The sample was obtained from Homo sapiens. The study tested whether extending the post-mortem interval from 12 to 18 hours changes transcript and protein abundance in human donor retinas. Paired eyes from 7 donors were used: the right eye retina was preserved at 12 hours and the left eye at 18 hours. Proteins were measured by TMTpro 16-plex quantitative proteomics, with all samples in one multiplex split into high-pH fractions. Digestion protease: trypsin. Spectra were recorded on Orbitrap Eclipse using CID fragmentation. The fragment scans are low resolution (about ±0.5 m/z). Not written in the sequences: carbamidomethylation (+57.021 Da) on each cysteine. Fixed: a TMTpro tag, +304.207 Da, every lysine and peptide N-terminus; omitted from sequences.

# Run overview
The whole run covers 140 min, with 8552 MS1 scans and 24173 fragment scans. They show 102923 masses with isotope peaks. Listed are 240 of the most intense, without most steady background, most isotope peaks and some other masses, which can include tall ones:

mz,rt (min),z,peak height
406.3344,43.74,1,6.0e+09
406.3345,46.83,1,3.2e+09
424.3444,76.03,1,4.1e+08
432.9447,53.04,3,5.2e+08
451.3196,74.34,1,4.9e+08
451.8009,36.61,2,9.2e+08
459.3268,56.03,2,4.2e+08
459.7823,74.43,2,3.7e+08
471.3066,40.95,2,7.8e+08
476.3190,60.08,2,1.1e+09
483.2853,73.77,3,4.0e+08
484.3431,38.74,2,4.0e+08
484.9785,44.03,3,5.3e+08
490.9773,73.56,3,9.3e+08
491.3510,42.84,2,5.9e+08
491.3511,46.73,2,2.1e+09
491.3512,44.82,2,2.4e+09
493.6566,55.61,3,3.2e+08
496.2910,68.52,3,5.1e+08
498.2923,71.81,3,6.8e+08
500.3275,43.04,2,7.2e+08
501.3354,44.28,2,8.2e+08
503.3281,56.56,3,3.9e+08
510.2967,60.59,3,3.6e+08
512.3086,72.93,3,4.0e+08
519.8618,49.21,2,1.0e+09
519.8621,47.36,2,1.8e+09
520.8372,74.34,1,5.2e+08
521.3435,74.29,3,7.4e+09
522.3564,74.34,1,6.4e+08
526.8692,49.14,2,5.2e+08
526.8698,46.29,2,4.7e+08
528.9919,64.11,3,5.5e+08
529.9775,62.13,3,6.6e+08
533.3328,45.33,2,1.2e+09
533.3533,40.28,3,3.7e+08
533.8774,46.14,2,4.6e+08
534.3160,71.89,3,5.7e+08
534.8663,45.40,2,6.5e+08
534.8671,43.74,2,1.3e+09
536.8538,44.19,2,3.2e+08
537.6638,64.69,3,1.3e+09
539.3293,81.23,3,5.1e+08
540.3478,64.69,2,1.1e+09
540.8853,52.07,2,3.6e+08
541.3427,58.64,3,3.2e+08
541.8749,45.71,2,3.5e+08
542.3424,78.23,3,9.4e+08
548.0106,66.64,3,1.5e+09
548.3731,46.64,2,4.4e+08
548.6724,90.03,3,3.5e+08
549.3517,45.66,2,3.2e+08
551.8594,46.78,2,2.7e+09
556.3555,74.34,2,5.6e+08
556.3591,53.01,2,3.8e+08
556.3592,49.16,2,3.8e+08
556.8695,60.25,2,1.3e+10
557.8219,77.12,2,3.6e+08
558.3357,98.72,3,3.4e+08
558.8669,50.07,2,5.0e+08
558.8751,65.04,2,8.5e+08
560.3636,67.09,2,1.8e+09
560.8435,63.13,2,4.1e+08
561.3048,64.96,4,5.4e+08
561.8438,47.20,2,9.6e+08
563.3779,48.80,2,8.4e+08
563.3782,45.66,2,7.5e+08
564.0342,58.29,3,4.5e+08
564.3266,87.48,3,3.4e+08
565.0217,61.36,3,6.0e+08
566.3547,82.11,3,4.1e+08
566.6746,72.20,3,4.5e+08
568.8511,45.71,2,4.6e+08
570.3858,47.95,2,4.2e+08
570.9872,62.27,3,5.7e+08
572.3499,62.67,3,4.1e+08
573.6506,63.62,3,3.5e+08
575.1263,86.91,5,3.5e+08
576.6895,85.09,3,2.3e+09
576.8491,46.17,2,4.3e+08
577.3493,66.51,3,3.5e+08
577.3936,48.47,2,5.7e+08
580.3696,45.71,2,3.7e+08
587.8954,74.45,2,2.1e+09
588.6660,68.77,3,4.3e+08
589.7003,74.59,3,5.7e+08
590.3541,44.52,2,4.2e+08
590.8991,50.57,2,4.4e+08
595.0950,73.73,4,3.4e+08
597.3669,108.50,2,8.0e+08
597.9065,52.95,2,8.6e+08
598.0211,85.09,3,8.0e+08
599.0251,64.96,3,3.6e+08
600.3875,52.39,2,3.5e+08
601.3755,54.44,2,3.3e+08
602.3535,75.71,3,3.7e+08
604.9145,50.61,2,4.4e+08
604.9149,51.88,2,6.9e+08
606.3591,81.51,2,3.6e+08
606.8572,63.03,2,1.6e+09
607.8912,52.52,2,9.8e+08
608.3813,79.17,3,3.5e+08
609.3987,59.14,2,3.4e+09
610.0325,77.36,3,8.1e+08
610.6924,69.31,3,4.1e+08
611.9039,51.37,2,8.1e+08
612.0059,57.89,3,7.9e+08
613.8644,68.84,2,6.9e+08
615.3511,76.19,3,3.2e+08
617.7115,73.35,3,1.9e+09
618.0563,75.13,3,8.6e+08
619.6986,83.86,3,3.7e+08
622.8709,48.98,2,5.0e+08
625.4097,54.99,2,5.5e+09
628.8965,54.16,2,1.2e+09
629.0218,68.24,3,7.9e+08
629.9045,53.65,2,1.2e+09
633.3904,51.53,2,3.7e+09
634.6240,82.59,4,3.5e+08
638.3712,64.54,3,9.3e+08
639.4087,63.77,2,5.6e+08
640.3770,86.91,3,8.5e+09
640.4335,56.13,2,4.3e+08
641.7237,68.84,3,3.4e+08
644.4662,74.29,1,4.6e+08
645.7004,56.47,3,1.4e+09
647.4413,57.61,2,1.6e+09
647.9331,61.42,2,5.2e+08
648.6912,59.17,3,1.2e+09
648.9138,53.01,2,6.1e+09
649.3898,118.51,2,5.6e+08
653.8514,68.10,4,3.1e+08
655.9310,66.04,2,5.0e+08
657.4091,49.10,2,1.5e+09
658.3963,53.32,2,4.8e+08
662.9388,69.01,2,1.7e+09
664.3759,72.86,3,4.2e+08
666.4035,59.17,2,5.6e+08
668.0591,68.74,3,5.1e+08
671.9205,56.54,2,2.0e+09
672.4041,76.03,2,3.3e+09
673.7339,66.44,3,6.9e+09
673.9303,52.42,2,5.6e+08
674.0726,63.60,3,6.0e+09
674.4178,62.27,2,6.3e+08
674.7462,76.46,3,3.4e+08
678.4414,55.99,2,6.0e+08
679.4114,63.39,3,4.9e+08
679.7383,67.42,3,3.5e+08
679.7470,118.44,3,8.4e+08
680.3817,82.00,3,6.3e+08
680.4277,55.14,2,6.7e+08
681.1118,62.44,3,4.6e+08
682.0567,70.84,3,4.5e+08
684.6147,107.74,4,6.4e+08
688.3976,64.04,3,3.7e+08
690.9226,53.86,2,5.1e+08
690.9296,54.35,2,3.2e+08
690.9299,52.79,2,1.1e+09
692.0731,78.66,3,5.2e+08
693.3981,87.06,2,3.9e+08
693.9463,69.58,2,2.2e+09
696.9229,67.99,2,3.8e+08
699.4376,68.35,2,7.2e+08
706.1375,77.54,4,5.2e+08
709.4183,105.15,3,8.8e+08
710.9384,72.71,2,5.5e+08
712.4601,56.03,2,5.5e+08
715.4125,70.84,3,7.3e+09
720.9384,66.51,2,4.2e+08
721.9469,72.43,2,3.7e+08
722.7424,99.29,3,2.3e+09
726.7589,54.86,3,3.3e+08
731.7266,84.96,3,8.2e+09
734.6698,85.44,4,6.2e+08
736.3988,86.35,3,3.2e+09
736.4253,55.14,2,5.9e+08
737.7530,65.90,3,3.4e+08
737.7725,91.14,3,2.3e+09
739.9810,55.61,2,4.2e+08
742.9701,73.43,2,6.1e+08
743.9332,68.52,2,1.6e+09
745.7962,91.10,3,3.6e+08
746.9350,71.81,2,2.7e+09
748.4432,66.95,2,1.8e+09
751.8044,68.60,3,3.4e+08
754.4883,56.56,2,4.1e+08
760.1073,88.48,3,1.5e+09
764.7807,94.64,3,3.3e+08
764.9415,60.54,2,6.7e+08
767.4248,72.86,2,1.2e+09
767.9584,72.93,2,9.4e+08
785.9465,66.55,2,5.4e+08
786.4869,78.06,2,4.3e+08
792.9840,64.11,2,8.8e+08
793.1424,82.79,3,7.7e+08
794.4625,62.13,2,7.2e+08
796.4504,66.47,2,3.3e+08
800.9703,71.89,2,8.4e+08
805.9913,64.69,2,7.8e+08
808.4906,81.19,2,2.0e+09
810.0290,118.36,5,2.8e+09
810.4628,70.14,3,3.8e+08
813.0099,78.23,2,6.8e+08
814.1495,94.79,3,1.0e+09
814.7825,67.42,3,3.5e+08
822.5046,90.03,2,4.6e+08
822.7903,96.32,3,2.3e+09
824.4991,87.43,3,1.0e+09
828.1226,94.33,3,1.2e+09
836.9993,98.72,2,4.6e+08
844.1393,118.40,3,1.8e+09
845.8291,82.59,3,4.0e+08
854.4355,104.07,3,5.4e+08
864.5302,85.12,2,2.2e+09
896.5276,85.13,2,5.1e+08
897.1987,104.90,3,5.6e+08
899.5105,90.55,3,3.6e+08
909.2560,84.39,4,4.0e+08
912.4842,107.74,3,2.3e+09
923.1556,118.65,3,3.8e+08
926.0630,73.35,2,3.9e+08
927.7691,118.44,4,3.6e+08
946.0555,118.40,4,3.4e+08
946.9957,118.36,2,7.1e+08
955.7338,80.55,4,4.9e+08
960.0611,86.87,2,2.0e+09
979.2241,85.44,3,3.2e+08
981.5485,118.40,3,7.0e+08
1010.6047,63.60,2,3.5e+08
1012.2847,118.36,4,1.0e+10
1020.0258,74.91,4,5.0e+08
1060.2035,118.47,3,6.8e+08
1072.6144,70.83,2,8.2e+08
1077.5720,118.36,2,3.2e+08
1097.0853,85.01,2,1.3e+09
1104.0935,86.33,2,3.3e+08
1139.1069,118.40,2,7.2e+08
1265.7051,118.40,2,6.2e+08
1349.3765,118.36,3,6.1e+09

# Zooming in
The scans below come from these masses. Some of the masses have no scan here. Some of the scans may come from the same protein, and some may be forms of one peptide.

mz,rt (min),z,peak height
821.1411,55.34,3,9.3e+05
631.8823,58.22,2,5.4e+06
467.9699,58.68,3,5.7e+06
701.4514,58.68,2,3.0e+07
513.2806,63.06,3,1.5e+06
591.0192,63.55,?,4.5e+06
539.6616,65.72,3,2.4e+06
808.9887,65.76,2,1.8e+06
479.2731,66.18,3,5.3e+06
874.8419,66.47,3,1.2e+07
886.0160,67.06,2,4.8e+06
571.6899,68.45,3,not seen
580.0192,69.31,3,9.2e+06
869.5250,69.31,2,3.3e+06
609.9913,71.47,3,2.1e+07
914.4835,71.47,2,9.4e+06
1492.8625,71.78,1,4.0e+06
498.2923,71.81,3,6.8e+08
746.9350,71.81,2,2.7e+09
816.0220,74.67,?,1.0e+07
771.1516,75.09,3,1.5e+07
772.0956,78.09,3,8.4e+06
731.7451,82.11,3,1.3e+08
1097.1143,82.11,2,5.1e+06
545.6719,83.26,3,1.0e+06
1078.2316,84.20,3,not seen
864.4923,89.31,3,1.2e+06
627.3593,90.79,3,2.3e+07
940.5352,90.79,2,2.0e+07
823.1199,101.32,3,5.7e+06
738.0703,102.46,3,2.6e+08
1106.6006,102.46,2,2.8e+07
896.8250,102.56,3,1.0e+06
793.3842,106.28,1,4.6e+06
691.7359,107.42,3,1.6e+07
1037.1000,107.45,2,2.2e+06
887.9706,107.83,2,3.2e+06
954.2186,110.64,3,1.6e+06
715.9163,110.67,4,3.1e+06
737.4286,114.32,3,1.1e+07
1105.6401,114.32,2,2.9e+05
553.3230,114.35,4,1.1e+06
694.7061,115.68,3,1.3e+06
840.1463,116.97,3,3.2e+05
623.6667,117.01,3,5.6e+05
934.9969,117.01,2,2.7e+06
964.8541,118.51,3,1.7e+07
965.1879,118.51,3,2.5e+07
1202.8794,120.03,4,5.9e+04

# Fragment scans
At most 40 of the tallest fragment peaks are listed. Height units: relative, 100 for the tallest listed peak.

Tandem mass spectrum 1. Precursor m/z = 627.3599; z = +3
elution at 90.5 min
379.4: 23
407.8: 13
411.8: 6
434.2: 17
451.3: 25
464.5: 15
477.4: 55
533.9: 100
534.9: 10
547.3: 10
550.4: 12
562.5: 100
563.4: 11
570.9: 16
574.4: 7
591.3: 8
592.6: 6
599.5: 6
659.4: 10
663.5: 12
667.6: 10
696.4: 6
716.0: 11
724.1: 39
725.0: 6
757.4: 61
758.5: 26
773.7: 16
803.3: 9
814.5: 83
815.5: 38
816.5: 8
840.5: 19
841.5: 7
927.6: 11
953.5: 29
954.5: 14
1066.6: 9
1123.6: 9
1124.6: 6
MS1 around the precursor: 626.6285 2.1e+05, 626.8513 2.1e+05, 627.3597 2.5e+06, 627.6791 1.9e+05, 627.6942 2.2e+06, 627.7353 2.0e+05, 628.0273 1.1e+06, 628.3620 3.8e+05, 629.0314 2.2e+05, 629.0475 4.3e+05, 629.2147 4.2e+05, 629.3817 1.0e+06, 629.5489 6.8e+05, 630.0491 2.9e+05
Sequence: DLYSGLIGPLIVCR
ID confidence: confident, 99%
Marked peaks: 379.4 -> y6^2, 407.8 -> y7^2, 434.2 -> y3, 464.5 -> y8^2, 477.4 -> b6^2, 533.9 -> b7^2, 547.3 -> y4, 562.5 -> b8^2, 667.6 -> b10^2, 696.4 -> b3, 724.1 -> b11^2, 757.4 -> y6, 758.5 -> y6 iso1, 773.7 -> b12^2, 814.5 -> y7, 815.5 -> y7 iso1, 840.5 -> b5, 841.5 -> b5 iso1, 927.6 -> y8, 953.5 -> b6, 954.5 -> b6 iso1, 1066.6 -> b7, 1123.6 -> b8, 1124.6 -> b8 iso1

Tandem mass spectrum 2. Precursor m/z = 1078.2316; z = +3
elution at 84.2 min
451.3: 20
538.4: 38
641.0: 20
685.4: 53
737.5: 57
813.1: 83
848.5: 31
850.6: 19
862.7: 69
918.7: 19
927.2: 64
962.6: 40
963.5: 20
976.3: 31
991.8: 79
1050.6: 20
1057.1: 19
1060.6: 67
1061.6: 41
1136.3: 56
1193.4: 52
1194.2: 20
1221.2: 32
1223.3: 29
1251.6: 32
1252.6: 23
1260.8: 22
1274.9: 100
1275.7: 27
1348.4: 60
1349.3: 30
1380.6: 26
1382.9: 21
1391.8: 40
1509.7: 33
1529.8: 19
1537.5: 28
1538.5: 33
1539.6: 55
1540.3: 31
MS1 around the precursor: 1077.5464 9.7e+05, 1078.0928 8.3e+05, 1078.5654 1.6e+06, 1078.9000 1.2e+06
Sequence: KPWFLTNEVEECENYFSK
ID confidence: confident, 99%
Marked peaks: 451.3 -> y1, 538.4 -> y2, 641.0 -> b5^2, 685.4 -> y3, 737.5 -> b1, 813.1 -> b8^2, 848.5 -> y4, 862.7 -> b9^2, 927.2 -> b10^2, 962.6 -> y5, 963.5 -> y5 iso1, 991.8 -> b11^2, 1136.3 -> b13^2, 1193.4 -> b14^2, 1251.6 -> y7, 1252.6 -> y7 iso1, 1274.9 -> b15^2, 1348.4 -> b16^2, 1380.6 -> y8, 1382.9 -> b17-H2O^2, 1391.8 -> b17^2, 1509.7 -> y9

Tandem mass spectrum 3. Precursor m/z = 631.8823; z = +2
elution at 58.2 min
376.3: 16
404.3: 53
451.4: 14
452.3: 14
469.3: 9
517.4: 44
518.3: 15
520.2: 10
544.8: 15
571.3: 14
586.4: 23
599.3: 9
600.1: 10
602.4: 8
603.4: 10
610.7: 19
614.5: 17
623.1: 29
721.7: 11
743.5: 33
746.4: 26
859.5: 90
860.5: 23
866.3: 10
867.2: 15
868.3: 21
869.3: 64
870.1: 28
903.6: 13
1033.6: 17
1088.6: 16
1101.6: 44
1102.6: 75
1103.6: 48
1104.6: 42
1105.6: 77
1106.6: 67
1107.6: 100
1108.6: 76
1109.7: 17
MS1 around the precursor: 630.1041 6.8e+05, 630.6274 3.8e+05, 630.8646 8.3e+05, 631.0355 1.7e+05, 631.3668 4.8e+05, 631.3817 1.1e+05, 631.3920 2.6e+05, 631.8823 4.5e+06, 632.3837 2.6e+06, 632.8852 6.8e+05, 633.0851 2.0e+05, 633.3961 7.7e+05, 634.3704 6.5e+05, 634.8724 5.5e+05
Sequence: VLLLCNAR
ID confidence: confident, 98%
Marked peaks: 376.3 -> a1, 404.3 -> b1, 517.4 -> b2, 518.3 -> b2 iso1, 520.2 -> y4, 602.4 -> a3, 623.1 -> precursor-H2O^2, 743.5 -> b4, 746.4 -> y6, 859.5 -> y7, 860.5 -> y7 iso1, 903.6 -> b5, 1088.6 -> b7

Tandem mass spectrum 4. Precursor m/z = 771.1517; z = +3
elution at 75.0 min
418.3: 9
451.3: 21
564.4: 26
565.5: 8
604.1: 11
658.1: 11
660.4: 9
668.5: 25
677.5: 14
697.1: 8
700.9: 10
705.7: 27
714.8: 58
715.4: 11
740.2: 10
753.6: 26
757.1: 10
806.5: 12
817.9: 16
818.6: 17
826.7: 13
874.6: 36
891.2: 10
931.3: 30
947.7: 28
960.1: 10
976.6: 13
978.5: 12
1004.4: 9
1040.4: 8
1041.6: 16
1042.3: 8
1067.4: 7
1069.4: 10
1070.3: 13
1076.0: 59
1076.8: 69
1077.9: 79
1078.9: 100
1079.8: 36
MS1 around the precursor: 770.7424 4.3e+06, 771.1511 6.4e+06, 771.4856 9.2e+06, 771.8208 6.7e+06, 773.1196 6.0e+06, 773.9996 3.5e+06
Sequence: ILENKEGLELLK
ID confidence: confident, 99%
Marked peaks: 418.3 -> b1, 451.3 -> y1, 564.4 -> y2, 565.5 -> y2 iso1, 604.1 -> b5^2, 660.4 -> b3, 668.5 -> b6^2, 677.5 -> y3, 697.1 -> b7^2, 753.6 -> b8^2, 806.5 -> y4, 826.7 -> y9^2, 874.6 -> b10^2, 891.2 -> y10^2, 931.3 -> b11^2, 947.7 -> y11^2, 976.6 -> y6

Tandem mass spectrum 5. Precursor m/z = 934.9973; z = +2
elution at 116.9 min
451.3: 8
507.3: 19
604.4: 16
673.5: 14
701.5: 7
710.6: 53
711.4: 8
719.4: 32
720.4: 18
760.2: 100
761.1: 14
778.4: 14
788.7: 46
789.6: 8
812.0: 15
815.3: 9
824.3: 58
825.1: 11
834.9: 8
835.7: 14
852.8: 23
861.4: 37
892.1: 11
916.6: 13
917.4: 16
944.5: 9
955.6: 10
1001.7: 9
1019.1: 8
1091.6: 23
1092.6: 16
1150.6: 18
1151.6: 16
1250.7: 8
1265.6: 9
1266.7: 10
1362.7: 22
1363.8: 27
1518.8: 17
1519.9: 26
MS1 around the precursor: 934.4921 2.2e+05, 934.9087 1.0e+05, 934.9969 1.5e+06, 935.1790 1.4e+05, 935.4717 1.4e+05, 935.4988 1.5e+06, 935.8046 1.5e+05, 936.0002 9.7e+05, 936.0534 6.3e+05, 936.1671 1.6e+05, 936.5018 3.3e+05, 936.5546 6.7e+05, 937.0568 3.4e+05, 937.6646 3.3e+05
Sequence: WLDPGAFGTLGVGAGF
ID confidence: fairly confident, 90%
Marked peaks: 507.3 -> y6, 604.4 -> b2, 701.5 -> b3-H2O, 719.4 -> b3, 720.4 -> b3 iso1, 778.4 -> y9, 916.6 -> a6, 944.5 -> b6, 1091.6 -> b7, 1092.6 -> b7 iso1, 1150.6 -> y13, 1151.6 -> y13 iso1, 1265.6 -> y14, 1362.7 -> b10, 1518.8 -> b12

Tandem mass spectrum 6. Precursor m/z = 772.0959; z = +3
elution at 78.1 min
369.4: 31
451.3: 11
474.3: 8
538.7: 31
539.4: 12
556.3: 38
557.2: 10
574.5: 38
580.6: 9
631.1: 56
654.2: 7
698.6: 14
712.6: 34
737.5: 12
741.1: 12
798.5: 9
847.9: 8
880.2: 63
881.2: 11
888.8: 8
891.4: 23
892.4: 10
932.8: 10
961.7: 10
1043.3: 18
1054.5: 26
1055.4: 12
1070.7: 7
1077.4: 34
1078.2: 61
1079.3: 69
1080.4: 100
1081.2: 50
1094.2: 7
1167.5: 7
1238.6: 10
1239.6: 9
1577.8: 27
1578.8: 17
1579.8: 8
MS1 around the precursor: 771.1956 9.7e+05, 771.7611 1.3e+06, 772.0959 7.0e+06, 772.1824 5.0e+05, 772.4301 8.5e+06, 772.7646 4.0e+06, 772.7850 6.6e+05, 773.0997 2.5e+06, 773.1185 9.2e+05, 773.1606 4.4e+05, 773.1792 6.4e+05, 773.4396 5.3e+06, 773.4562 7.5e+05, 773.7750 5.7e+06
Sequence: KPLEALYGYDYFAR
ID confidence: confident, 99%
Marked peaks: 369.4 -> b1^2, 474.3 -> b3^2, 538.7 -> b4^2, 556.3 -> y4, 557.2 -> y4 iso1, 574.5 -> b5^2, 631.1 -> b6^2, 654.2 -> y5-NH3, 712.6 -> b7^2, 737.5 -> b1, 741.1 -> b8^2 or y12^2, 880.2 -> b10^2, 891.4 -> y7, 892.4 -> y7 iso1, 961.7 -> b11^2, 1054.5 -> y8, 1055.4 -> y8 iso1, 1070.7 -> b13^2, 1167.5 -> y9, 1238.6 -> y10, 1239.6 -> y10 iso1, 1577.8 -> y13, 1578.8 -> y13 iso1

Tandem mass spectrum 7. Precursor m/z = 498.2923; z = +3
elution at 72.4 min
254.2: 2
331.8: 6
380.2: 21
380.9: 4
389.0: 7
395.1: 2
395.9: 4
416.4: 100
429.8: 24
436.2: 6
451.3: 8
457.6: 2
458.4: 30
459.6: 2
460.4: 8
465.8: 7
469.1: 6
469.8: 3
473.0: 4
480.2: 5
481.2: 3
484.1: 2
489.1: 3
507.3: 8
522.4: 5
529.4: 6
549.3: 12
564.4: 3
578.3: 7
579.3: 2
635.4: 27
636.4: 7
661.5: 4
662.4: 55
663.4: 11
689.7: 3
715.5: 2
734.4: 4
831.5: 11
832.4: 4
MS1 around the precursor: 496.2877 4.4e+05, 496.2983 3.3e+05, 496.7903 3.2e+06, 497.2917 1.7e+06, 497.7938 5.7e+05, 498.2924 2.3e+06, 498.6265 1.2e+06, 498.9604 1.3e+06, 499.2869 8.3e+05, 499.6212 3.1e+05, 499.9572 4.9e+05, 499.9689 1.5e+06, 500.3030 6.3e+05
Sequence: MILPVGAANFR
ID confidence: confident, 99%
Marked peaks: 380.2 -> b4^2, 416.4 -> y8^2, 429.8 -> b5^2, 458.4 -> b6^2, 473.0 -> y9^2, 507.3 -> y4, 549.3 -> b2, 578.3 -> y5, 579.3 -> y5 iso1, 635.4 -> y6, 636.4 -> y6 iso1, 662.4 -> b3, 663.4 -> b3 iso1, 734.4 -> y7, 831.5 -> y8, 832.4 -> y8 iso1

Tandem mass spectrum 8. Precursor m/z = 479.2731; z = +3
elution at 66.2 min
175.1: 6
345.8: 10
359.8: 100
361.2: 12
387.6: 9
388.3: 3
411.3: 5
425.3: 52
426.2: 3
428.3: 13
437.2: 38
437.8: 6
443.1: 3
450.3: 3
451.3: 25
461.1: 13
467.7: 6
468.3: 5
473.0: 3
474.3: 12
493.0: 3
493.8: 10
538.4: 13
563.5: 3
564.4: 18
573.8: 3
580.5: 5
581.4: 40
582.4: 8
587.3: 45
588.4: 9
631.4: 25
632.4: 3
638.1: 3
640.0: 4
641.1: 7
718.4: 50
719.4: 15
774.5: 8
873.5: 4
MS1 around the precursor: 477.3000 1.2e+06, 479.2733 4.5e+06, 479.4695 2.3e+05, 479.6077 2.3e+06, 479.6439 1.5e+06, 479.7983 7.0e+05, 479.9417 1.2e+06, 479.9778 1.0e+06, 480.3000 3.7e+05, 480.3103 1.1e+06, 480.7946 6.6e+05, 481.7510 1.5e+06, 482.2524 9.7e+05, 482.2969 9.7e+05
Sequence: YLHMLLADR
ID confidence: confident, 99%
Marked peaks: 175.1 -> y1, 359.8 -> y6^2 or b3^2, 361.2 -> y3, 425.3 -> b4^2, 428.3 -> y7^2, 468.3 -> b1, 474.3 -> y4, 538.4 -> b6^2, 573.8 -> b7^2, 581.4 -> b2, 582.4 -> b2 iso1, 587.3 -> y5, 588.4 -> y5 iso1, 631.4 -> b8^2, 718.4 -> y6 or b3

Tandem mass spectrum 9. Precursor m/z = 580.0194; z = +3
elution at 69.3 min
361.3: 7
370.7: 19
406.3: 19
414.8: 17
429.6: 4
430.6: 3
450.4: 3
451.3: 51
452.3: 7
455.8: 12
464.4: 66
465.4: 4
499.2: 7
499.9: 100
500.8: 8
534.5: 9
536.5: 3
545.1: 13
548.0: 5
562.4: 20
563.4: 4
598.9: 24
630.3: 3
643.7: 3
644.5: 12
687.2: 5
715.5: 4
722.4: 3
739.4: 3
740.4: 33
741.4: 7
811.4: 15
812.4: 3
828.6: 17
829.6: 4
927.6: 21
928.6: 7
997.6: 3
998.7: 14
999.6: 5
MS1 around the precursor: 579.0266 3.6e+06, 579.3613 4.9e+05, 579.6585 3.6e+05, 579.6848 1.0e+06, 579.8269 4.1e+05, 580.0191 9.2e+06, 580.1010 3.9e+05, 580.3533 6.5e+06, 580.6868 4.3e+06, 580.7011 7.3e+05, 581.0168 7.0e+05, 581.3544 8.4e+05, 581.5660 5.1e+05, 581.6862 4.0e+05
Sequence: ISPLLVACEK
ID confidence: confident, 99%
Marked peaks: 370.7 -> y3^2, 414.8 -> b5^2, 451.3 -> y1, 452.3 -> y1 iso1, 455.8 -> y5^2, 464.4 -> b6^2, 499.9 -> b7^2, 562.4 -> y2-H2O, 644.5 -> b9^2, 715.5 -> b4, 722.4 -> y3-H2O, 740.4 -> y3, 741.4 -> y3 iso1, 811.4 -> y4, 812.4 -> y4 iso1, 828.6 -> b5, 829.6 -> b5 iso1, 927.6 -> b6, 928.6 -> b6 iso1, 998.7 -> b7, 999.6 -> b7 iso1

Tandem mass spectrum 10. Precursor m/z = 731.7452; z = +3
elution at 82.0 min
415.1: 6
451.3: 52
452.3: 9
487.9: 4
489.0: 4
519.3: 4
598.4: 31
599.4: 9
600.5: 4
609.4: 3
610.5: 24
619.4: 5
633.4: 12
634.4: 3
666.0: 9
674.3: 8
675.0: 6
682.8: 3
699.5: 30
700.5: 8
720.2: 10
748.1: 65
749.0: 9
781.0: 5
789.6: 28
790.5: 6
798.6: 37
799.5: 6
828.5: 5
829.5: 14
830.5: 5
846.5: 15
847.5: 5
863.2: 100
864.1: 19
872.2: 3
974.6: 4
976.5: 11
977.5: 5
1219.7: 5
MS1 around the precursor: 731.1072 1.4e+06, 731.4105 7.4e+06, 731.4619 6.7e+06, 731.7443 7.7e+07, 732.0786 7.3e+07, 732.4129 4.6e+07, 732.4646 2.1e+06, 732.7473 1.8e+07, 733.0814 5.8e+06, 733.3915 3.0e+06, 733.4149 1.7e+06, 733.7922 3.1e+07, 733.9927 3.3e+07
Sequence: TLNPVFNEQFTFK
ID confidence: confident, 99%
Marked peaks: 451.3 -> y1, 452.3 -> y1 iso1, 487.9 -> y5^2, 489.0 -> b6^2, 519.3 -> b2, 598.4 -> y2, 599.4 -> y2 iso1, 609.4 -> y7^2, 610.5 -> b8^2, 633.4 -> b3, 634.4 -> b3 iso1, 682.8 -> y8^2, 699.5 -> y3, 700.5 -> y3 iso1, 748.1 -> b10^2, 781.0 -> y10^2, 789.6 -> b11-H2O^2, 798.6 -> b11^2, 828.5 -> y4-H2O, 829.5 -> b5 or y4-NH3, 846.5 -> y4, 847.5 -> y4 iso1, 863.2 -> b12-H2O^2, 872.2 -> b12^2, 974.6 -> y5, 976.5 -> b6, 977.5 -> b6 iso1, 1219.7 -> b8

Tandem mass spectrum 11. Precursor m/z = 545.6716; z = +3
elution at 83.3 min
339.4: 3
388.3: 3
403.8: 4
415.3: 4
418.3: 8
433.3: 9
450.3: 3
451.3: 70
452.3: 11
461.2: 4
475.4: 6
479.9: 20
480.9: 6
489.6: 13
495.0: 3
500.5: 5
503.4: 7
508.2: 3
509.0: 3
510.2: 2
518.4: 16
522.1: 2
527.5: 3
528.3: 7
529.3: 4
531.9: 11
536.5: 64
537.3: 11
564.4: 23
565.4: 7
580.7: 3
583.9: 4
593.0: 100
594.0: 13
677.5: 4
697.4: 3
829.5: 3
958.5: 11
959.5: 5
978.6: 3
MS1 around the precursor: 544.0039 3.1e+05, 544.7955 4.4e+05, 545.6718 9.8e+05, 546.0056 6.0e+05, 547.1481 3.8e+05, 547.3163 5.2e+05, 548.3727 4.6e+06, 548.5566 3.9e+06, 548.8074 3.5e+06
Sequence: FYTIEILK
ID confidence: confident, 99%
Marked peaks: 339.4 -> y3^2, 403.8 -> y4^2, 415.3 -> b4^2, 433.3 -> y1-H2O, 451.3 -> y1, 479.9 -> b5^2, 536.5 -> b6^2, 564.4 -> y2, 565.4 -> y2 iso1, 593.0 -> b7^2, 677.5 -> y3, 829.5 -> b4, 958.5 -> b5, 959.5 -> b5 iso1

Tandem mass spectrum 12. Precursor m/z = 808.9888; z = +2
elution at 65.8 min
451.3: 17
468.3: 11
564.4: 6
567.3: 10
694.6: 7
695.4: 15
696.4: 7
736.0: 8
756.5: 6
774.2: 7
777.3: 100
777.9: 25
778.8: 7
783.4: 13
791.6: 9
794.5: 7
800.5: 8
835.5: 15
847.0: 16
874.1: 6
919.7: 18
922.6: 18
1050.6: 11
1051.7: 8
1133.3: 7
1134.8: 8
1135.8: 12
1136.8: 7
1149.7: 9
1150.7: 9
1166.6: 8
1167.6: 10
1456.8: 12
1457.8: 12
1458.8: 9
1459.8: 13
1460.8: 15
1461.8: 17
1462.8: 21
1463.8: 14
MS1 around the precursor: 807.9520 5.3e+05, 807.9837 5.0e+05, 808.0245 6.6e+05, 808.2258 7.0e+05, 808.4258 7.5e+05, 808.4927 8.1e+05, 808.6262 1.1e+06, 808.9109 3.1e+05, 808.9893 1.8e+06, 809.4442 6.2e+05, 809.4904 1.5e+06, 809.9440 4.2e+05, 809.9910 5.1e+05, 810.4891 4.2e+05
Sequence: YVGAVQMLK
ID confidence: confident, 99%
Marked peaks: 451.3 -> y1, 468.3 -> b1, 564.4 -> y2, 567.3 -> b2, 695.4 -> y3 or b4, 794.5 -> b5, 922.6 -> y5 or b6, 1050.6 -> y7, 1051.7 -> y7 iso1, 1149.7 -> y8, 1166.6 -> b8

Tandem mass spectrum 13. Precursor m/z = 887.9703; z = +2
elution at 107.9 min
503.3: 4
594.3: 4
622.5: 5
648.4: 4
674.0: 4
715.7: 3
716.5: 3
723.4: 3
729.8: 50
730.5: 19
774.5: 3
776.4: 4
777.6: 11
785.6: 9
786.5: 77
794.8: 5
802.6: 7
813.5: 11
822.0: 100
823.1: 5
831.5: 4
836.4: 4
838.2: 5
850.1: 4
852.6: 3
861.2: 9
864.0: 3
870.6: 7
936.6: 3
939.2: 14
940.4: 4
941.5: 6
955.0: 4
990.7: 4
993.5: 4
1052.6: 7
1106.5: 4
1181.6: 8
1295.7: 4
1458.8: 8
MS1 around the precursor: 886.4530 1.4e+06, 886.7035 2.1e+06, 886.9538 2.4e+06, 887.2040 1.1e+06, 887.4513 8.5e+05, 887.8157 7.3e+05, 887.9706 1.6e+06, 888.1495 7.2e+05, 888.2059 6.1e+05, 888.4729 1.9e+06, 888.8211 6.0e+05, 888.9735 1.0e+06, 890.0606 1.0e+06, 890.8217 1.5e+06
Sequence: VVSWYLENYLAN
ID confidence: fairly confident, 90%
Marked peaks: 503.3 -> b2, 594.3 -> y5, 723.4 -> y6, 776.4 -> b4, 836.4 -> y7, 1052.6 -> b6, 1181.6 -> b7, 1295.7 -> b8, 1458.8 -> b9

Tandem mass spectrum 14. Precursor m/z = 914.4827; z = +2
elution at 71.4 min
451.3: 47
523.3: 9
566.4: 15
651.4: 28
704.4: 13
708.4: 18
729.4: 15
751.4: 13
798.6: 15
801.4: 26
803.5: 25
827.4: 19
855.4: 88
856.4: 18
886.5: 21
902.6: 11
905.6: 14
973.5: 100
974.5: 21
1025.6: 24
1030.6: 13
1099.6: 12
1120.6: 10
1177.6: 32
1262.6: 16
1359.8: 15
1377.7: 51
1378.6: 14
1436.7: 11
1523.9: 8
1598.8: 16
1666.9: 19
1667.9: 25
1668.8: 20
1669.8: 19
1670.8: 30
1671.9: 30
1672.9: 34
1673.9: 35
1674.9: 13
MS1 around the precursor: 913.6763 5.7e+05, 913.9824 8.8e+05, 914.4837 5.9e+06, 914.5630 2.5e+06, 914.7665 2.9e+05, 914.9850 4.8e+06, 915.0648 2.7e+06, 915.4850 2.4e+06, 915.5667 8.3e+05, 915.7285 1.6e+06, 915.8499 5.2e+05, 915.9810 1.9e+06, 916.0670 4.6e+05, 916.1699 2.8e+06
Sequence: SMQGFPFYDK
ID confidence: confident, 99%
Marked peaks: 451.3 -> y1, 523.3 -> b2, 566.4 -> y2, 651.4 -> b3, 708.4 -> b4, 729.4 -> y3, 827.4 -> a5, 855.4 -> b5, 856.4 -> b5 iso1, 905.6 -> precursor-H2O^2, 973.5 -> y5, 974.5 -> y5 iso1, 1099.6 -> b7, 1120.6 -> y6, 1177.6 -> y7, 1262.6 -> b8, 1377.7 -> b9, 1378.6 -> b9 iso1, 1436.7 -> y9

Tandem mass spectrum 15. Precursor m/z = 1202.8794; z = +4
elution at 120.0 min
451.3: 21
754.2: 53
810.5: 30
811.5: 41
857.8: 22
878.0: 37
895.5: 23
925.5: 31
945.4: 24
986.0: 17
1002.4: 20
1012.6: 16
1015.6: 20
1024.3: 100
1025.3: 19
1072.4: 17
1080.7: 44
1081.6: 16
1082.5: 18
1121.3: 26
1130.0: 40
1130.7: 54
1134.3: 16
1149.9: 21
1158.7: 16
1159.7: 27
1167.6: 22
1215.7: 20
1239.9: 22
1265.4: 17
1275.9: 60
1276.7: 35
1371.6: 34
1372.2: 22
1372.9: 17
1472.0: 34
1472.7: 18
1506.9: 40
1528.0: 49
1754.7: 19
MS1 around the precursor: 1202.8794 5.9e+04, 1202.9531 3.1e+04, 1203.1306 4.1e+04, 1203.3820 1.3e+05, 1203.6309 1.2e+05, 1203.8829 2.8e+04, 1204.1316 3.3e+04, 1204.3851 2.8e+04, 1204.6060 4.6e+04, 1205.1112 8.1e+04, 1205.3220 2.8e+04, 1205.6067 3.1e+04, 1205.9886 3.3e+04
Sequence: LQYSLDYDFQNNQLLVGIIQAAELPALDMGGTSDPYVK
ID confidence: tentative, 60%
Marked peaks: 451.3 -> y1, 810.5 -> y4, 878.0 -> y14^2, 925.5 -> y5, 1012.6 -> y6, 1024.3 -> b14^2 or b6, 1080.7 -> b15^2, 1134.3 -> y19^2, 1158.7 -> b17^2, 1159.7 -> a7, 1275.9 -> y22^2, 1371.6 -> b21^2, 1372.9 -> y24-H2O^2, 1528.0 -> b24^2, 1754.7 -> y14

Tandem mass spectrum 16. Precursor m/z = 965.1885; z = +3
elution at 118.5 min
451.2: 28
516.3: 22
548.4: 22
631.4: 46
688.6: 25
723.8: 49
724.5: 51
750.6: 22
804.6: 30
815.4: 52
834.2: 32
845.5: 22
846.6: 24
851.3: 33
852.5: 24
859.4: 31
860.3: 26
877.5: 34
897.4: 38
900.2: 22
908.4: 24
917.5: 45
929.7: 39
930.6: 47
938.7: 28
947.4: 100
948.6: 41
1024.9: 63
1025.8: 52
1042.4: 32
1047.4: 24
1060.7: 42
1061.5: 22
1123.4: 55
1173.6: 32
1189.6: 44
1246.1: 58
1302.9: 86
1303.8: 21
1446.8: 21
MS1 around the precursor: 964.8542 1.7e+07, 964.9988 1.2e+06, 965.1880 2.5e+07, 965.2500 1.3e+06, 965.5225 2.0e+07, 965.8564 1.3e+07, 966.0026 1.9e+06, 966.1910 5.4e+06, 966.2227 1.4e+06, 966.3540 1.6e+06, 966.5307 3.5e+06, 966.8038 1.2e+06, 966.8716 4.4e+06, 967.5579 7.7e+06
Sequence: SVLLCGIEAQ(deam)ACILNTTLDLLDR
ID confidence: leaning, 75%
Competing matches: SVLLCGIEAQACILNTTLDLLDR as its M+1 isotope - doubtful, 15%
Marked peaks, assuming the first: 516.3 -> y4, 631.4 -> y5, 723.8 -> y12^2, 750.6 -> y13-H2O^2, 804.6 -> b12^2, 845.5 -> y7, 859.4 -> y15^2, 877.5 -> b5, 908.4 -> b14-H2O^2, 917.5 -> b14^2, 1024.9 -> b16^2, 1047.4 -> b7, 1060.7 -> y9, 1061.5 -> y9 iso1, 1123.4 -> b18-H2O^2, 1173.6 -> y10, 1189.6 -> b19^2, 1246.1 -> b20^2, 1302.9 -> b21^2, 1446.8 -> y12

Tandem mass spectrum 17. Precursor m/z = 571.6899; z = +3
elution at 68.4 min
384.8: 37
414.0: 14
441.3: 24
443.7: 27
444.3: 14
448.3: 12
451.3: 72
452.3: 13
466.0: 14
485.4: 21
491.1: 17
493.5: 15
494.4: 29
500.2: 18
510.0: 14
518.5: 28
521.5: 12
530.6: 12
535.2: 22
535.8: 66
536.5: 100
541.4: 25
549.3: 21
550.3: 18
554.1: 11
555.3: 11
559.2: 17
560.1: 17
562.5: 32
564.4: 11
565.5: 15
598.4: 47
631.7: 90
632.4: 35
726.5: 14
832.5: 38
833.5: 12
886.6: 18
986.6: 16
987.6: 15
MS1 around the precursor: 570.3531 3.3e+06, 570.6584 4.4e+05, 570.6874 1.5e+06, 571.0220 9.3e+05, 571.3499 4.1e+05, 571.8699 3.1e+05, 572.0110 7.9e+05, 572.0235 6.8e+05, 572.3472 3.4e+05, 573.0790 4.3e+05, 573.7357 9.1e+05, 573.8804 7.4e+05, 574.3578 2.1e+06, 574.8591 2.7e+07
Sequence: NVVLGVTQFK
ID confidence: confident, 99%
Marked peaks: 451.3 -> y1, 452.3 -> y1 iso1, 485.4 -> b7-H2O^2, 494.4 -> b7^2, 518.5 -> b2, 549.3 -> y7^2 or b8-H2O^2, 598.4 -> y2, 631.7 -> b9^2, 726.5 -> y3, 886.6 -> b6

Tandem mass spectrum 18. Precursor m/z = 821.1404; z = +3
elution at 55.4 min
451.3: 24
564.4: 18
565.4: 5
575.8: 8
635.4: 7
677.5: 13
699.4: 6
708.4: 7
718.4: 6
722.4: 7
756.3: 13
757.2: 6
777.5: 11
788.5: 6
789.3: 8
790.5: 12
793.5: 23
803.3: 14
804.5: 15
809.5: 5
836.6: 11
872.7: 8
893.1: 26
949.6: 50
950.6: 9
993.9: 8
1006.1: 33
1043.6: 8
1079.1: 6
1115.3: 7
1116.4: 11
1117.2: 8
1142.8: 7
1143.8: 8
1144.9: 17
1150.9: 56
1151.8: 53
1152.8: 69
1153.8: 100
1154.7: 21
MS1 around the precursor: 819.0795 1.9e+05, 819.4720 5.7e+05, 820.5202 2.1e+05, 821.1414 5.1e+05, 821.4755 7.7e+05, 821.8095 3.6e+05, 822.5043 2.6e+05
Sequence: AVNEKSCNCLLLK
ID confidence: confident, 99%
Marked peaks: 451.3 -> y1, 564.4 -> y2, 565.4 -> y2 iso1, 575.8 -> b5^2, 677.5 -> y3, 699.4 -> b7^2, 718.4 -> b4, 756.3 -> b8^2, 790.5 -> y4, 836.6 -> b9^2, 872.7 -> y9^2, 893.1 -> b10^2, 949.6 -> b11^2, 950.6 -> y5, 993.9 -> y11^2, 1006.1 -> b12^2, 1043.6 -> y12^2, 1150.9 -> b5

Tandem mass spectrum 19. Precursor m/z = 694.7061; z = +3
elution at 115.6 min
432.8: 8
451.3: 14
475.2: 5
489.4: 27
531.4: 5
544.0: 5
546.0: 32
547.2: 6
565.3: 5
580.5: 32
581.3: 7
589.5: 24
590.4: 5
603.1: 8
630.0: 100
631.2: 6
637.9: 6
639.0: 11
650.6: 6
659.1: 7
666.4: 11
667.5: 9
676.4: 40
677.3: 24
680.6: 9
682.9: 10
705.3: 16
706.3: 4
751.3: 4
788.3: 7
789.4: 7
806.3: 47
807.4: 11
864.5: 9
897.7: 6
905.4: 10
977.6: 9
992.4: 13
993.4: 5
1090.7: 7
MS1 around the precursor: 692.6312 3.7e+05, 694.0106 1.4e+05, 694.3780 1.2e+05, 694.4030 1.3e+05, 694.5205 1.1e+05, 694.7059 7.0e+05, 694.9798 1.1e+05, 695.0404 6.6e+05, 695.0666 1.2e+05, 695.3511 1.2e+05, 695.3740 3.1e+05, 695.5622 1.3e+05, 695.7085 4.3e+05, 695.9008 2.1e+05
Sequence: AFLDLLLSVTDDEGNR
ID confidence: confident, 99%
Marked peaks: 432.8 -> b5^2, 475.2 -> y4, 489.4 -> b6^2, 546.0 -> b7^2, 580.5 -> b8-H2O^2, 589.5 -> b8^2, 630.0 -> b9-H2O^2, 639.0 -> b9^2, 666.4 -> y12^2, 680.6 -> b10-H2O^2, 705.3 -> y6, 706.3 -> y6 iso1, 751.3 -> b4, 788.3 -> y7-H2O, 806.3 -> y7, 807.4 -> y7 iso1, 864.5 -> b5, 897.7 -> b14^2, 905.4 -> y8, 977.6 -> b6, 992.4 -> y9, 993.4 -> y9 iso1, 1090.7 -> b7

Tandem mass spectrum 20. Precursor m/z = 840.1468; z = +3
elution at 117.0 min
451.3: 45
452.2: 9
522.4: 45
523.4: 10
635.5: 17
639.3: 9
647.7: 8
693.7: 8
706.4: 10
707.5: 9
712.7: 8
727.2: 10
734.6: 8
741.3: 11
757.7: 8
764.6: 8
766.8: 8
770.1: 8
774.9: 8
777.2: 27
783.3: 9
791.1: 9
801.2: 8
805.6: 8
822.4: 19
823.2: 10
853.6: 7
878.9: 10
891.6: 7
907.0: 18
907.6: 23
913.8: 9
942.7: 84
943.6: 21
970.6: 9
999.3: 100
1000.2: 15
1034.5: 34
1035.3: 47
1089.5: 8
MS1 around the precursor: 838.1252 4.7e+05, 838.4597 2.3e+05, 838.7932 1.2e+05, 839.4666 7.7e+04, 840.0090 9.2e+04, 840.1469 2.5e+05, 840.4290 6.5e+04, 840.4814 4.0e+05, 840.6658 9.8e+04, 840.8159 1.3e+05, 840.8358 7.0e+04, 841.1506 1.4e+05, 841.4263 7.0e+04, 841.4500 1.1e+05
Sequence: ASTVSSVVSTAEEIFAIAK
ID confidence: fairly confident, 90%
Marked peaks: 451.3 -> y1, 452.2 -> y1 iso1, 522.4 -> y2, 523.4 -> y2 iso1, 635.5 -> y3, 647.7 -> b11^2, 706.4 -> y4, 712.7 -> b12^2, 777.2 -> b13^2, 853.6 -> y5, 907.0 -> b15^2, 942.7 -> b16^2, 999.3 -> b17^2, 1034.5 -> b18^2

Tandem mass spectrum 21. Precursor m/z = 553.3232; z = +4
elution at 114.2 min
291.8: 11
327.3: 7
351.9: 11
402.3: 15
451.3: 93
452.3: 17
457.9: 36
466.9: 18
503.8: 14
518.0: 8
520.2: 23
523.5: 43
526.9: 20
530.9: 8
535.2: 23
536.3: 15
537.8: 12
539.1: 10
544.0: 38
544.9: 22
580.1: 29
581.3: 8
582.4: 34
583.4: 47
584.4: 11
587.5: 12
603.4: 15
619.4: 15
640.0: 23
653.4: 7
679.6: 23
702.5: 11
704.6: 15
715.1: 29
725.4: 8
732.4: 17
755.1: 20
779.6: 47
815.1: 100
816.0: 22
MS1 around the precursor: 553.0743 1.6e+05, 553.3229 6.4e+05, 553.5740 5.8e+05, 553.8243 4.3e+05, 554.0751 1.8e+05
Sequence: VAGAVTELIQAAEAMK
ID confidence: confident, 99%
Marked peaks: 291.8 -> y2^2, 327.3 -> y3^2, 451.3 -> y1, 452.3 -> y1 iso1, 523.5 -> b8^2, 526.9 -> y7^2, 580.1 -> b9^2, 582.4 -> y2, 583.4 -> y8^2, 603.4 -> b4, 640.0 -> y9^2, 653.4 -> y3, 679.6 -> b11^2, 702.5 -> b5, 704.6 -> y10^2, 715.1 -> b12^2, 755.1 -> y11^2, 779.6 -> b13^2, 815.1 -> b14^2

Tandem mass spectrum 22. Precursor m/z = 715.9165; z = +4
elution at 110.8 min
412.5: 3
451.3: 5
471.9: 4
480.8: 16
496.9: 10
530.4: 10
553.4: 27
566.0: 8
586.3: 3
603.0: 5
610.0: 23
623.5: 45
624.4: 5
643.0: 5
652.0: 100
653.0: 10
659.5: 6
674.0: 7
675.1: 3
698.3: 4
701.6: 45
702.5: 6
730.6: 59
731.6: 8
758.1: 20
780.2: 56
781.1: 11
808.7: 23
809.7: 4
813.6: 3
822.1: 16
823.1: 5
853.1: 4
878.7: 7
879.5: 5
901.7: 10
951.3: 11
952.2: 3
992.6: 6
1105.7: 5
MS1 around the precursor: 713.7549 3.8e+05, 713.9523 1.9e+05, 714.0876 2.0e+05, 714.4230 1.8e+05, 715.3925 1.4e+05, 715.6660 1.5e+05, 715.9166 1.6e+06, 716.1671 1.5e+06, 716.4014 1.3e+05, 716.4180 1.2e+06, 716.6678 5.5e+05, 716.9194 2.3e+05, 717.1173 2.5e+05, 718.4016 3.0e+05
Sequence: LSTSEGLILQLVGDAVHPQFK
ID confidence: confident, 99%
Marked peaks: 451.3 -> y1, 480.8 -> y5^2, 496.9 -> b7^2, 530.4 -> y6^2, 553.4 -> b8^2, 566.0 -> y7^2, 610.0 -> b9^2, 623.5 -> y8^2, 652.0 -> y9^2, 674.0 -> b10^2, 701.6 -> y10^2, 730.6 -> b11^2, 758.1 -> y11^2, 780.2 -> b12^2, 808.7 -> b13^2, 822.1 -> y12^2, 878.7 -> y13^2, 901.7 -> b15^2, 951.3 -> b16^2, 992.6 -> b7, 1105.7 -> b8

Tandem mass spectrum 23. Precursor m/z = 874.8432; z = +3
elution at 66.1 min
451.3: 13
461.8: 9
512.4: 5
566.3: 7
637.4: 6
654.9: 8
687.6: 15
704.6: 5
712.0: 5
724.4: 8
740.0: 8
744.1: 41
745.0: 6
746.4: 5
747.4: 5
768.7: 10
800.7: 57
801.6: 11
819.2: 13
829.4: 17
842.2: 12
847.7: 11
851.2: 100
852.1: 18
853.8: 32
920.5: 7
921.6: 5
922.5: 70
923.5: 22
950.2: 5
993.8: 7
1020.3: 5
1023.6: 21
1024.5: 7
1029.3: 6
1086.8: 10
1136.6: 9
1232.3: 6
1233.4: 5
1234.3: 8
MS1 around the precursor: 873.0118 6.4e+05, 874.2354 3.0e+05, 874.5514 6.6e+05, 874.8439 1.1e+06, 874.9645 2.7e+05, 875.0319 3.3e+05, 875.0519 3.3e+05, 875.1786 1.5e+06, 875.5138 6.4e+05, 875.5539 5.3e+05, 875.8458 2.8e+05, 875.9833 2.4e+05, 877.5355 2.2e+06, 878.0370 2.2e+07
Sequence: RPLM(ox)VLGSQALLTPTSADK
ID confidence: confident, 99%
Marked peaks: 451.3 -> y1, 461.8 -> y6^2, 512.4 -> y7^2, 566.3 -> y2, 637.4 -> y3, 687.6 -> b10^2, 724.4 -> y4, 744.1 -> b11^2, 768.7 -> y12^2, 800.7 -> b12^2, 842.2 -> b13-H2O^2, 851.2 -> b13^2, 853.8 -> y14^2, 922.5 -> y6, 923.5 -> y6 iso1, 950.2 -> b15^2, 993.8 -> b16^2, 1023.6 -> y7, 1024.5 -> y7 iso1, 1029.3 -> b17^2, 1086.8 -> b18^2, 1136.6 -> y8

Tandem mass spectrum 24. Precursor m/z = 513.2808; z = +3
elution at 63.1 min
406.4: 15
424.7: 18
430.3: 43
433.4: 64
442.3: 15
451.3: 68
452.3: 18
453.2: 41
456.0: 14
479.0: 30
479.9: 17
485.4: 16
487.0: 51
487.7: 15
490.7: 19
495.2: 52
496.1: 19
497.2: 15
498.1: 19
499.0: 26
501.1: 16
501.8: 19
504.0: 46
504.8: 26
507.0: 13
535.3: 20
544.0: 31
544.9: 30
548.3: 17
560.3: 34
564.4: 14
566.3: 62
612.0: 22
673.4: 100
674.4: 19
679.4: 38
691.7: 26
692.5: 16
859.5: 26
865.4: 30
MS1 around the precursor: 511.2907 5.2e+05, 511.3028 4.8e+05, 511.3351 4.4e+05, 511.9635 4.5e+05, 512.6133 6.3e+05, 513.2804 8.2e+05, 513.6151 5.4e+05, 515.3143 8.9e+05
Sequence: TPGIWLLHCH
ID confidence: confident, 99%
Marked peaks: 406.4 -> b1, 430.3 -> b5^2, 433.4 -> y6^2, 453.2 -> y3, 487.0 -> b6^2, 560.3 -> b3, 566.3 -> y4, 612.0 -> b8^2, 673.4 -> b4, 674.4 -> b4 iso1, 679.4 -> y5, 859.5 -> b5, 865.4 -> y6

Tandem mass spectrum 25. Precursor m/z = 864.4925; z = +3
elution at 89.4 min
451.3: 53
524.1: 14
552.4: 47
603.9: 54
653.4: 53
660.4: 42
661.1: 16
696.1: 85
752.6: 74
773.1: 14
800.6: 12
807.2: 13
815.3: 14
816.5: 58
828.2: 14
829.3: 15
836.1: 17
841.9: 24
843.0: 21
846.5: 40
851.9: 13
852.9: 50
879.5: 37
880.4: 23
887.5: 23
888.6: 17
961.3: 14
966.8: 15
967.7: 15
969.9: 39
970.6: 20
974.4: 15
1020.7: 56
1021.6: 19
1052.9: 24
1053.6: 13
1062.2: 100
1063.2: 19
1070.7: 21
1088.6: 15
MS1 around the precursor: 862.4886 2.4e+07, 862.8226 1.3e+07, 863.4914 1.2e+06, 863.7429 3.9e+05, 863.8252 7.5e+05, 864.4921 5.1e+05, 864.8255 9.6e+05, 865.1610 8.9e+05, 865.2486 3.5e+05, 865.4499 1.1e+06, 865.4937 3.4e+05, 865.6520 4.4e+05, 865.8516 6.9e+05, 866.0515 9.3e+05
Sequence: TM(ox)ELLINAIAINSAYTTK
ID confidence: fairly confident, 90%
Marked peaks: 451.3 -> y1, 552.4 -> y2, 653.4 -> y3, 660.4 -> b9^2, 696.1 -> b10^2, 752.6 -> b11^2, 800.6 -> b12-H2O^2, 816.5 -> y4, 852.9 -> b13^2, 879.5 -> b14-H2O^2, 887.5 -> y5, 961.3 -> b15-H2O^2, 969.9 -> b15^2, 974.4 -> y6, 1020.7 -> b16^2, 1062.2 -> b17-H2O^2, 1088.6 -> y7

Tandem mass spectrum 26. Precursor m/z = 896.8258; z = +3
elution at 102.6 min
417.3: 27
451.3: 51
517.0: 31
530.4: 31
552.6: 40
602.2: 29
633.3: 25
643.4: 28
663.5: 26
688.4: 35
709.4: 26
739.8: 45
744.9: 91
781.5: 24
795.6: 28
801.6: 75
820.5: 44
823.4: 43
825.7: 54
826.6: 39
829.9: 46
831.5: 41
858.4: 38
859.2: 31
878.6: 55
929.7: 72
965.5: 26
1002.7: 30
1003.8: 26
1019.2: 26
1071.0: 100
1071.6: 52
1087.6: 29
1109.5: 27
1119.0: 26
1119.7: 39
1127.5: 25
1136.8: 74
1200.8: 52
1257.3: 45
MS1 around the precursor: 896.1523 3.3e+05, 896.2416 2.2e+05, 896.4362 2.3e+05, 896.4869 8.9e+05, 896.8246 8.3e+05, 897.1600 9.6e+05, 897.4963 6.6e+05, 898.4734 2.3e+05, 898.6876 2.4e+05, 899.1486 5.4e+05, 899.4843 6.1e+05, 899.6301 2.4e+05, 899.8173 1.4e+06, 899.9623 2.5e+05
Sequence: N(deam)AQM(ox)AQSPILLLGGAASTLLQNR
ID confidence: leaning, 70%
Competing matches: NAQM(ox)AQ(deam)SPILLLGGAASTLLQNR - doubtful, 10%; NAQ(deam)M(ox)AQSPILLLGGAASTLLQNR - doubtful, 10%
Marked peaks, assuming the first: 417.3 -> y3, 530.4 -> y4, 643.4 -> y5, 744.9 -> b11^2, 801.6 -> b12^2, 829.9 -> b13^2, 831.5 -> y7, 858.4 -> b14^2, 929.7 -> b16^2, 965.5 -> b6, 1087.6 -> y11, 1136.8 -> b20^2, 1200.8 -> y12 or b21^2

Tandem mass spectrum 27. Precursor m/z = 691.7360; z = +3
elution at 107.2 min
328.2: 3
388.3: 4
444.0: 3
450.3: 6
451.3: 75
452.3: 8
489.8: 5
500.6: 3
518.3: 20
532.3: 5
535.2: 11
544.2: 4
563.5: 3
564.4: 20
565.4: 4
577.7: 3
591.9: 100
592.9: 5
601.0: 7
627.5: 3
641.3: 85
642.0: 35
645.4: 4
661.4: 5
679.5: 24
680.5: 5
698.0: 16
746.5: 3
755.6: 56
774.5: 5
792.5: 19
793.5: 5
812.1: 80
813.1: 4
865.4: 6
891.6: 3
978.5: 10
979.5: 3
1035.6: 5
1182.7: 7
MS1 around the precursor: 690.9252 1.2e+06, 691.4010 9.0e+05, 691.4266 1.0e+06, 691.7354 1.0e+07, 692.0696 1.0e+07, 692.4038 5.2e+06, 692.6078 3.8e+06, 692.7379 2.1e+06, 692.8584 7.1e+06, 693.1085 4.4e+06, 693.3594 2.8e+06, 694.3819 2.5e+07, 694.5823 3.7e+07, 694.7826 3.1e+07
Sequence: TECGLLGFVLDLK
ID confidence: confident, 99%
Marked peaks: 451.3 -> y1, 452.3 -> y1 iso1, 489.8 -> b6^2, 518.3 -> b7^2, 535.2 -> b2, 564.4 -> y2, 565.4 -> y2 iso1, 591.9 -> b8^2, 641.3 -> b9^2, 679.5 -> y3, 680.5 -> y3 iso1, 698.0 -> b10^2, 746.5 -> b11-H2O^2, 755.6 -> b11^2, 774.5 -> y4-H2O, 792.5 -> y4, 793.5 -> y4 iso1, 812.1 -> b12^2, 865.4 -> b5, 891.6 -> y5, 978.5 -> b6, 979.5 -> b6 iso1, 1035.6 -> b7, 1182.7 -> b8

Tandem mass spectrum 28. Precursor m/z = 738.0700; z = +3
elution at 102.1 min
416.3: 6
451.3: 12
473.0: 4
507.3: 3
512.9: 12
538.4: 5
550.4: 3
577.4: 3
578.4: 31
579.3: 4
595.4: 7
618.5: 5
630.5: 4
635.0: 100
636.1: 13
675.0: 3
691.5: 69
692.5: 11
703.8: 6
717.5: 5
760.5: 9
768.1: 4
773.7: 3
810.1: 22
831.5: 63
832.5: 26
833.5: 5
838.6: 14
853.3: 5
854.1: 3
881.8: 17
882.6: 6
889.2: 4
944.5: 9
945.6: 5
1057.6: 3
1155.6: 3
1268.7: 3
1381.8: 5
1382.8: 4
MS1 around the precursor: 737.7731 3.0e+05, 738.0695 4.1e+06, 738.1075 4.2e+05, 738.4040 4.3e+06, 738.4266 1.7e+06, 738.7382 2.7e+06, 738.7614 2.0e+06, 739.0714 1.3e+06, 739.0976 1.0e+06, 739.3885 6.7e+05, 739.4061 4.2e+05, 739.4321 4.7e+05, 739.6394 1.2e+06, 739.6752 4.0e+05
Against scan 7, the neutral mass is about 719.33 Da heavier. Recurring here: that scan's y4, y5, y8, y8^2 and y9^2. Shifted by that mass: that scan's b2 to 1268.7 (b8 here), b3 to 1381.8 (b9 here).
Sequence: LAMQEFMILPVGAANFR
ID confidence: fairly confident, 90%
Marked peaks: 416.3 -> y8^2, 473.0 -> y9^2, 507.3 -> y4, 512.9 -> b6^2, 578.4 -> y5, 579.3 -> y5 iso1, 635.0 -> b8^2, 691.5 -> b9^2, 831.5 -> y8, 832.5 -> y8 iso1, 944.5 -> y9, 945.6 -> y9 iso1, 1057.6 -> y10, 1155.6 -> b7, 1268.7 -> b8, 1381.8 -> b9, 1382.8 -> b9 iso1

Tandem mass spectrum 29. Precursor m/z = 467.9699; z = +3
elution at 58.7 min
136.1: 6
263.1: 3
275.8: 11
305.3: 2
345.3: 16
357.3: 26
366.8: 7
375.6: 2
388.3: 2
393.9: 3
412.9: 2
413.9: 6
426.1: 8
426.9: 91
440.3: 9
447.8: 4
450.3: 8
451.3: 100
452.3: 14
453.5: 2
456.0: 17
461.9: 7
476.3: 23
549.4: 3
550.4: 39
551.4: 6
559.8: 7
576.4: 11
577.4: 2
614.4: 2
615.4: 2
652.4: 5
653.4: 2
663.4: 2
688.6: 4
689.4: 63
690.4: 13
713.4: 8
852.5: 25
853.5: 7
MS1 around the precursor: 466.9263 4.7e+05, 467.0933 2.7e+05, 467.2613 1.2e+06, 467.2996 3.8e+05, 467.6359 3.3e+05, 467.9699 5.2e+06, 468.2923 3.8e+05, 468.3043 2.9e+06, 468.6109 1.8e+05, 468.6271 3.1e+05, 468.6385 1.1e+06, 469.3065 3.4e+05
Sequence: SAILYVK
ID confidence: fairly confident, 95%
Marked peaks: 136.1 -> Imm-Y, 275.8 -> y2^2, 345.3 -> b4^2, 357.3 -> y3^2, 413.9 -> y4^2, 426.9 -> b5^2, 451.3 -> y1, 452.3 -> y1 iso1, 476.3 -> b6^2, 550.4 -> y2, 551.4 -> y2 iso1, 576.4 -> b3, 577.4 -> b3 iso1, 689.4 -> b4, 690.4 -> b4 iso1, 713.4 -> y3, 852.5 -> b5, 853.5 -> b5 iso1

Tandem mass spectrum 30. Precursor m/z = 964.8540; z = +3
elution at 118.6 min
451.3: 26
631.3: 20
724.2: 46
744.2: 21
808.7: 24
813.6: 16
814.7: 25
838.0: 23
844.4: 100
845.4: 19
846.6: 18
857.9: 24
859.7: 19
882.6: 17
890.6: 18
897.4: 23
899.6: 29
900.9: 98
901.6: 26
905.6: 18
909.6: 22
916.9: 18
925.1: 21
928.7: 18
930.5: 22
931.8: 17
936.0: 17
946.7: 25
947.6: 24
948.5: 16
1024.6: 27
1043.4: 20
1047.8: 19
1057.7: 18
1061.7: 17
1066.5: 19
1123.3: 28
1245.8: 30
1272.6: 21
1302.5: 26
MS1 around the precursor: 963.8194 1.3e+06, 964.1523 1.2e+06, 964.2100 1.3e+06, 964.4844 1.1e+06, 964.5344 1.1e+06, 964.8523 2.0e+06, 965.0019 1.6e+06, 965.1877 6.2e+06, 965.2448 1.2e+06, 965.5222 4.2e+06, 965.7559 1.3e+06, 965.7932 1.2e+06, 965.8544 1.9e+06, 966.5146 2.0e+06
Sequence: SVLLCGIEAQACILNTTLDLLDR
ID confidence: fairly confident, 90%
Marked peaks: 631.3 -> y5, 724.2 -> y12^2 or b11^2, 946.7 -> y8, 1024.6 -> b16^2, 1047.8 -> b7, 1245.8 -> b20^2, 1302.5 -> b21^2

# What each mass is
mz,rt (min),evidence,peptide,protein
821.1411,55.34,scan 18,AVNEKSCNCLLLK,ENO1
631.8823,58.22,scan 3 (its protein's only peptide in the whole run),VLLLCNAR,PLA2G6 (rests on one peptide)
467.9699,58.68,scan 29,SAILYVK,ITGAV
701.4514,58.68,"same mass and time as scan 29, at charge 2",SAILYVK,ITGAV
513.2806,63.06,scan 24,TPGIWLLHCH,CP
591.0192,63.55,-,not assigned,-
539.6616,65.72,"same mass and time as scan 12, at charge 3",YVGAVQMLK,SNX29
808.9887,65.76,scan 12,YVGAVQMLK,SNX29
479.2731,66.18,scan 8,YLHMLLADR,SNX29
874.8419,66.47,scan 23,RPLM(ox)VLGSQALLTPTSADK,ILVBL
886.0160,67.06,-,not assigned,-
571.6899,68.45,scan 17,NVVLGVTQFK,DENND4A
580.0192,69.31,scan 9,ISPLLVACEK,ILVBL
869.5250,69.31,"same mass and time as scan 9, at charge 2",ISPLLVACEK,ILVBL
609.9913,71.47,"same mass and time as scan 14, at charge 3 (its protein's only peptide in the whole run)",SMQGFPFYDK,SNRPA (rests on one peptide)
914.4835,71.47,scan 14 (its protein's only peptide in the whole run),SMQGFPFYDK,SNRPA (rests on one peptide)
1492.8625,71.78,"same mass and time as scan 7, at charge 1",MILPVGAANFR,ENO1
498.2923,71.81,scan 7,MILPVGAANFR,ENO1
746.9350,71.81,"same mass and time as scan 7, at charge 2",MILPVGAANFR,ENO1
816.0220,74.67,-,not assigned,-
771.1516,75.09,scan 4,ILENKEGLELLK,ENO1
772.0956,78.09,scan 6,KPLEALYGYDYFAR,BPHL
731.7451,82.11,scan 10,TLNPVFNEQFTFK,SYT1
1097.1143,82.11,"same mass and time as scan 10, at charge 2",TLNPVFNEQFTFK,SYT1
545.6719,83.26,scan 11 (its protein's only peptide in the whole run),FYTIEILK,PIP (rests on one peptide)
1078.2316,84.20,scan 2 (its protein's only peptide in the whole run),KPWFLTNEVEECENYFSK,NUDT12 (rests on one peptide)
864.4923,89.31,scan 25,TM(ox)ELLINAIAINSAYTTK,ATP2B2
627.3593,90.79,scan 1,DLYSGLIGPLIVCR,CP
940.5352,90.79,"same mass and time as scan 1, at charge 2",DLYSGLIGPLIVCR,CP
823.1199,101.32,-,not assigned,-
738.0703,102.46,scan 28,LAMQEFMILPVGAANFR,ENO1
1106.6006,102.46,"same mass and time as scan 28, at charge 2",LAMQEFMILPVGAANFR,ENO1
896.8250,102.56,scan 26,N(deam)AQM(ox)AQSPILLLGGAASTLLQNR (site uncertain),ILVBL
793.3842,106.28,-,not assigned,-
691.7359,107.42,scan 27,TECGLLGFVLDLK,ATP2B2
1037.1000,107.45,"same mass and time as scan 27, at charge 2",TECGLLGFVLDLK,ATP2B2
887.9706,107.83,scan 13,VVSWYLENYLAN,ILVBL
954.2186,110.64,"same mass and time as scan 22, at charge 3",LSTSEGLILQLVGDAVHPQFK,ISOC2
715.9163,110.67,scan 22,LSTSEGLILQLVGDAVHPQFK,ISOC2
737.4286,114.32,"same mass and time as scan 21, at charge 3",VAGAVTELIQAAEAMK,TLN2
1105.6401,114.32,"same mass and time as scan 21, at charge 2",VAGAVTELIQAAEAMK,TLN2
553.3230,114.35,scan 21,VAGAVTELIQAAEAMK,TLN2
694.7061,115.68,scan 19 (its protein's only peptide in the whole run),AFLDLLLSVTDDEGNR,CYP4V2 (rests on one peptide)
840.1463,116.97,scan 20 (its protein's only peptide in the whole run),ASTVSSVVSTAEEIFAIAK,POLK (rests on one peptide)
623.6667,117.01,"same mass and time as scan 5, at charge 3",WLDPGAFGTLGVGAGF,ILVBL
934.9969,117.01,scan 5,WLDPGAFGTLGVGAGF,ILVBL
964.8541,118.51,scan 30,SVLLCGIEAQACILNTTLDLLDR,ISOC2
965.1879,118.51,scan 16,SVLLCGIEAQ(deam)ACILNTTLDLLDR (uncertain),ISOC2
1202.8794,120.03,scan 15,LQYSLDYDFQNNQLLVGIIQAAELPALDMGGTSDPYVK (uncertain),"SYT1, if the peptide is right"

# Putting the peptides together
- Scans 1 and 24: 2 peptides of Ceruloplasmin (CP, P00450). These scans cover residues 888-901 and 1032-1041 of its 1065 residues.
- Scans 4, 7, 18 and 28: 4 peptides of Alpha-enolase (ENO1, P06733). These scans cover residues 163-179, 217-228 and 331-343 of its 434 residues.
- Scans 5, 9, 13, 23 and 26: 5 peptides of 2-hydroxyacyl-CoA lyase 2 (ILVBL, A1L0T0). These scans cover residues 78-87, 135-157, 236-247, 285-303 and 487-502 of its 632 residues.
- Scans 8 and 12: 2 peptides of Sorting nexin-29 (SNX29, Q8TEQ0). These scans cover residues 131-139 and 544-552 of its 813 residues.
- Scans 16, 22 and 30: 2 peptides of Isochorismatase domain-containing protein 2 (ISOC2, Q96AB3). These scans cover residues 103-125 and 158-178 of its 205 residues.
- Scans 25 and 27: 2 peptides of Plasma membrane calcium-transporting ATPase 2 (ATP2B2, Q01814). These scans cover residues 534-551 and 569-581 of its 1243 residues.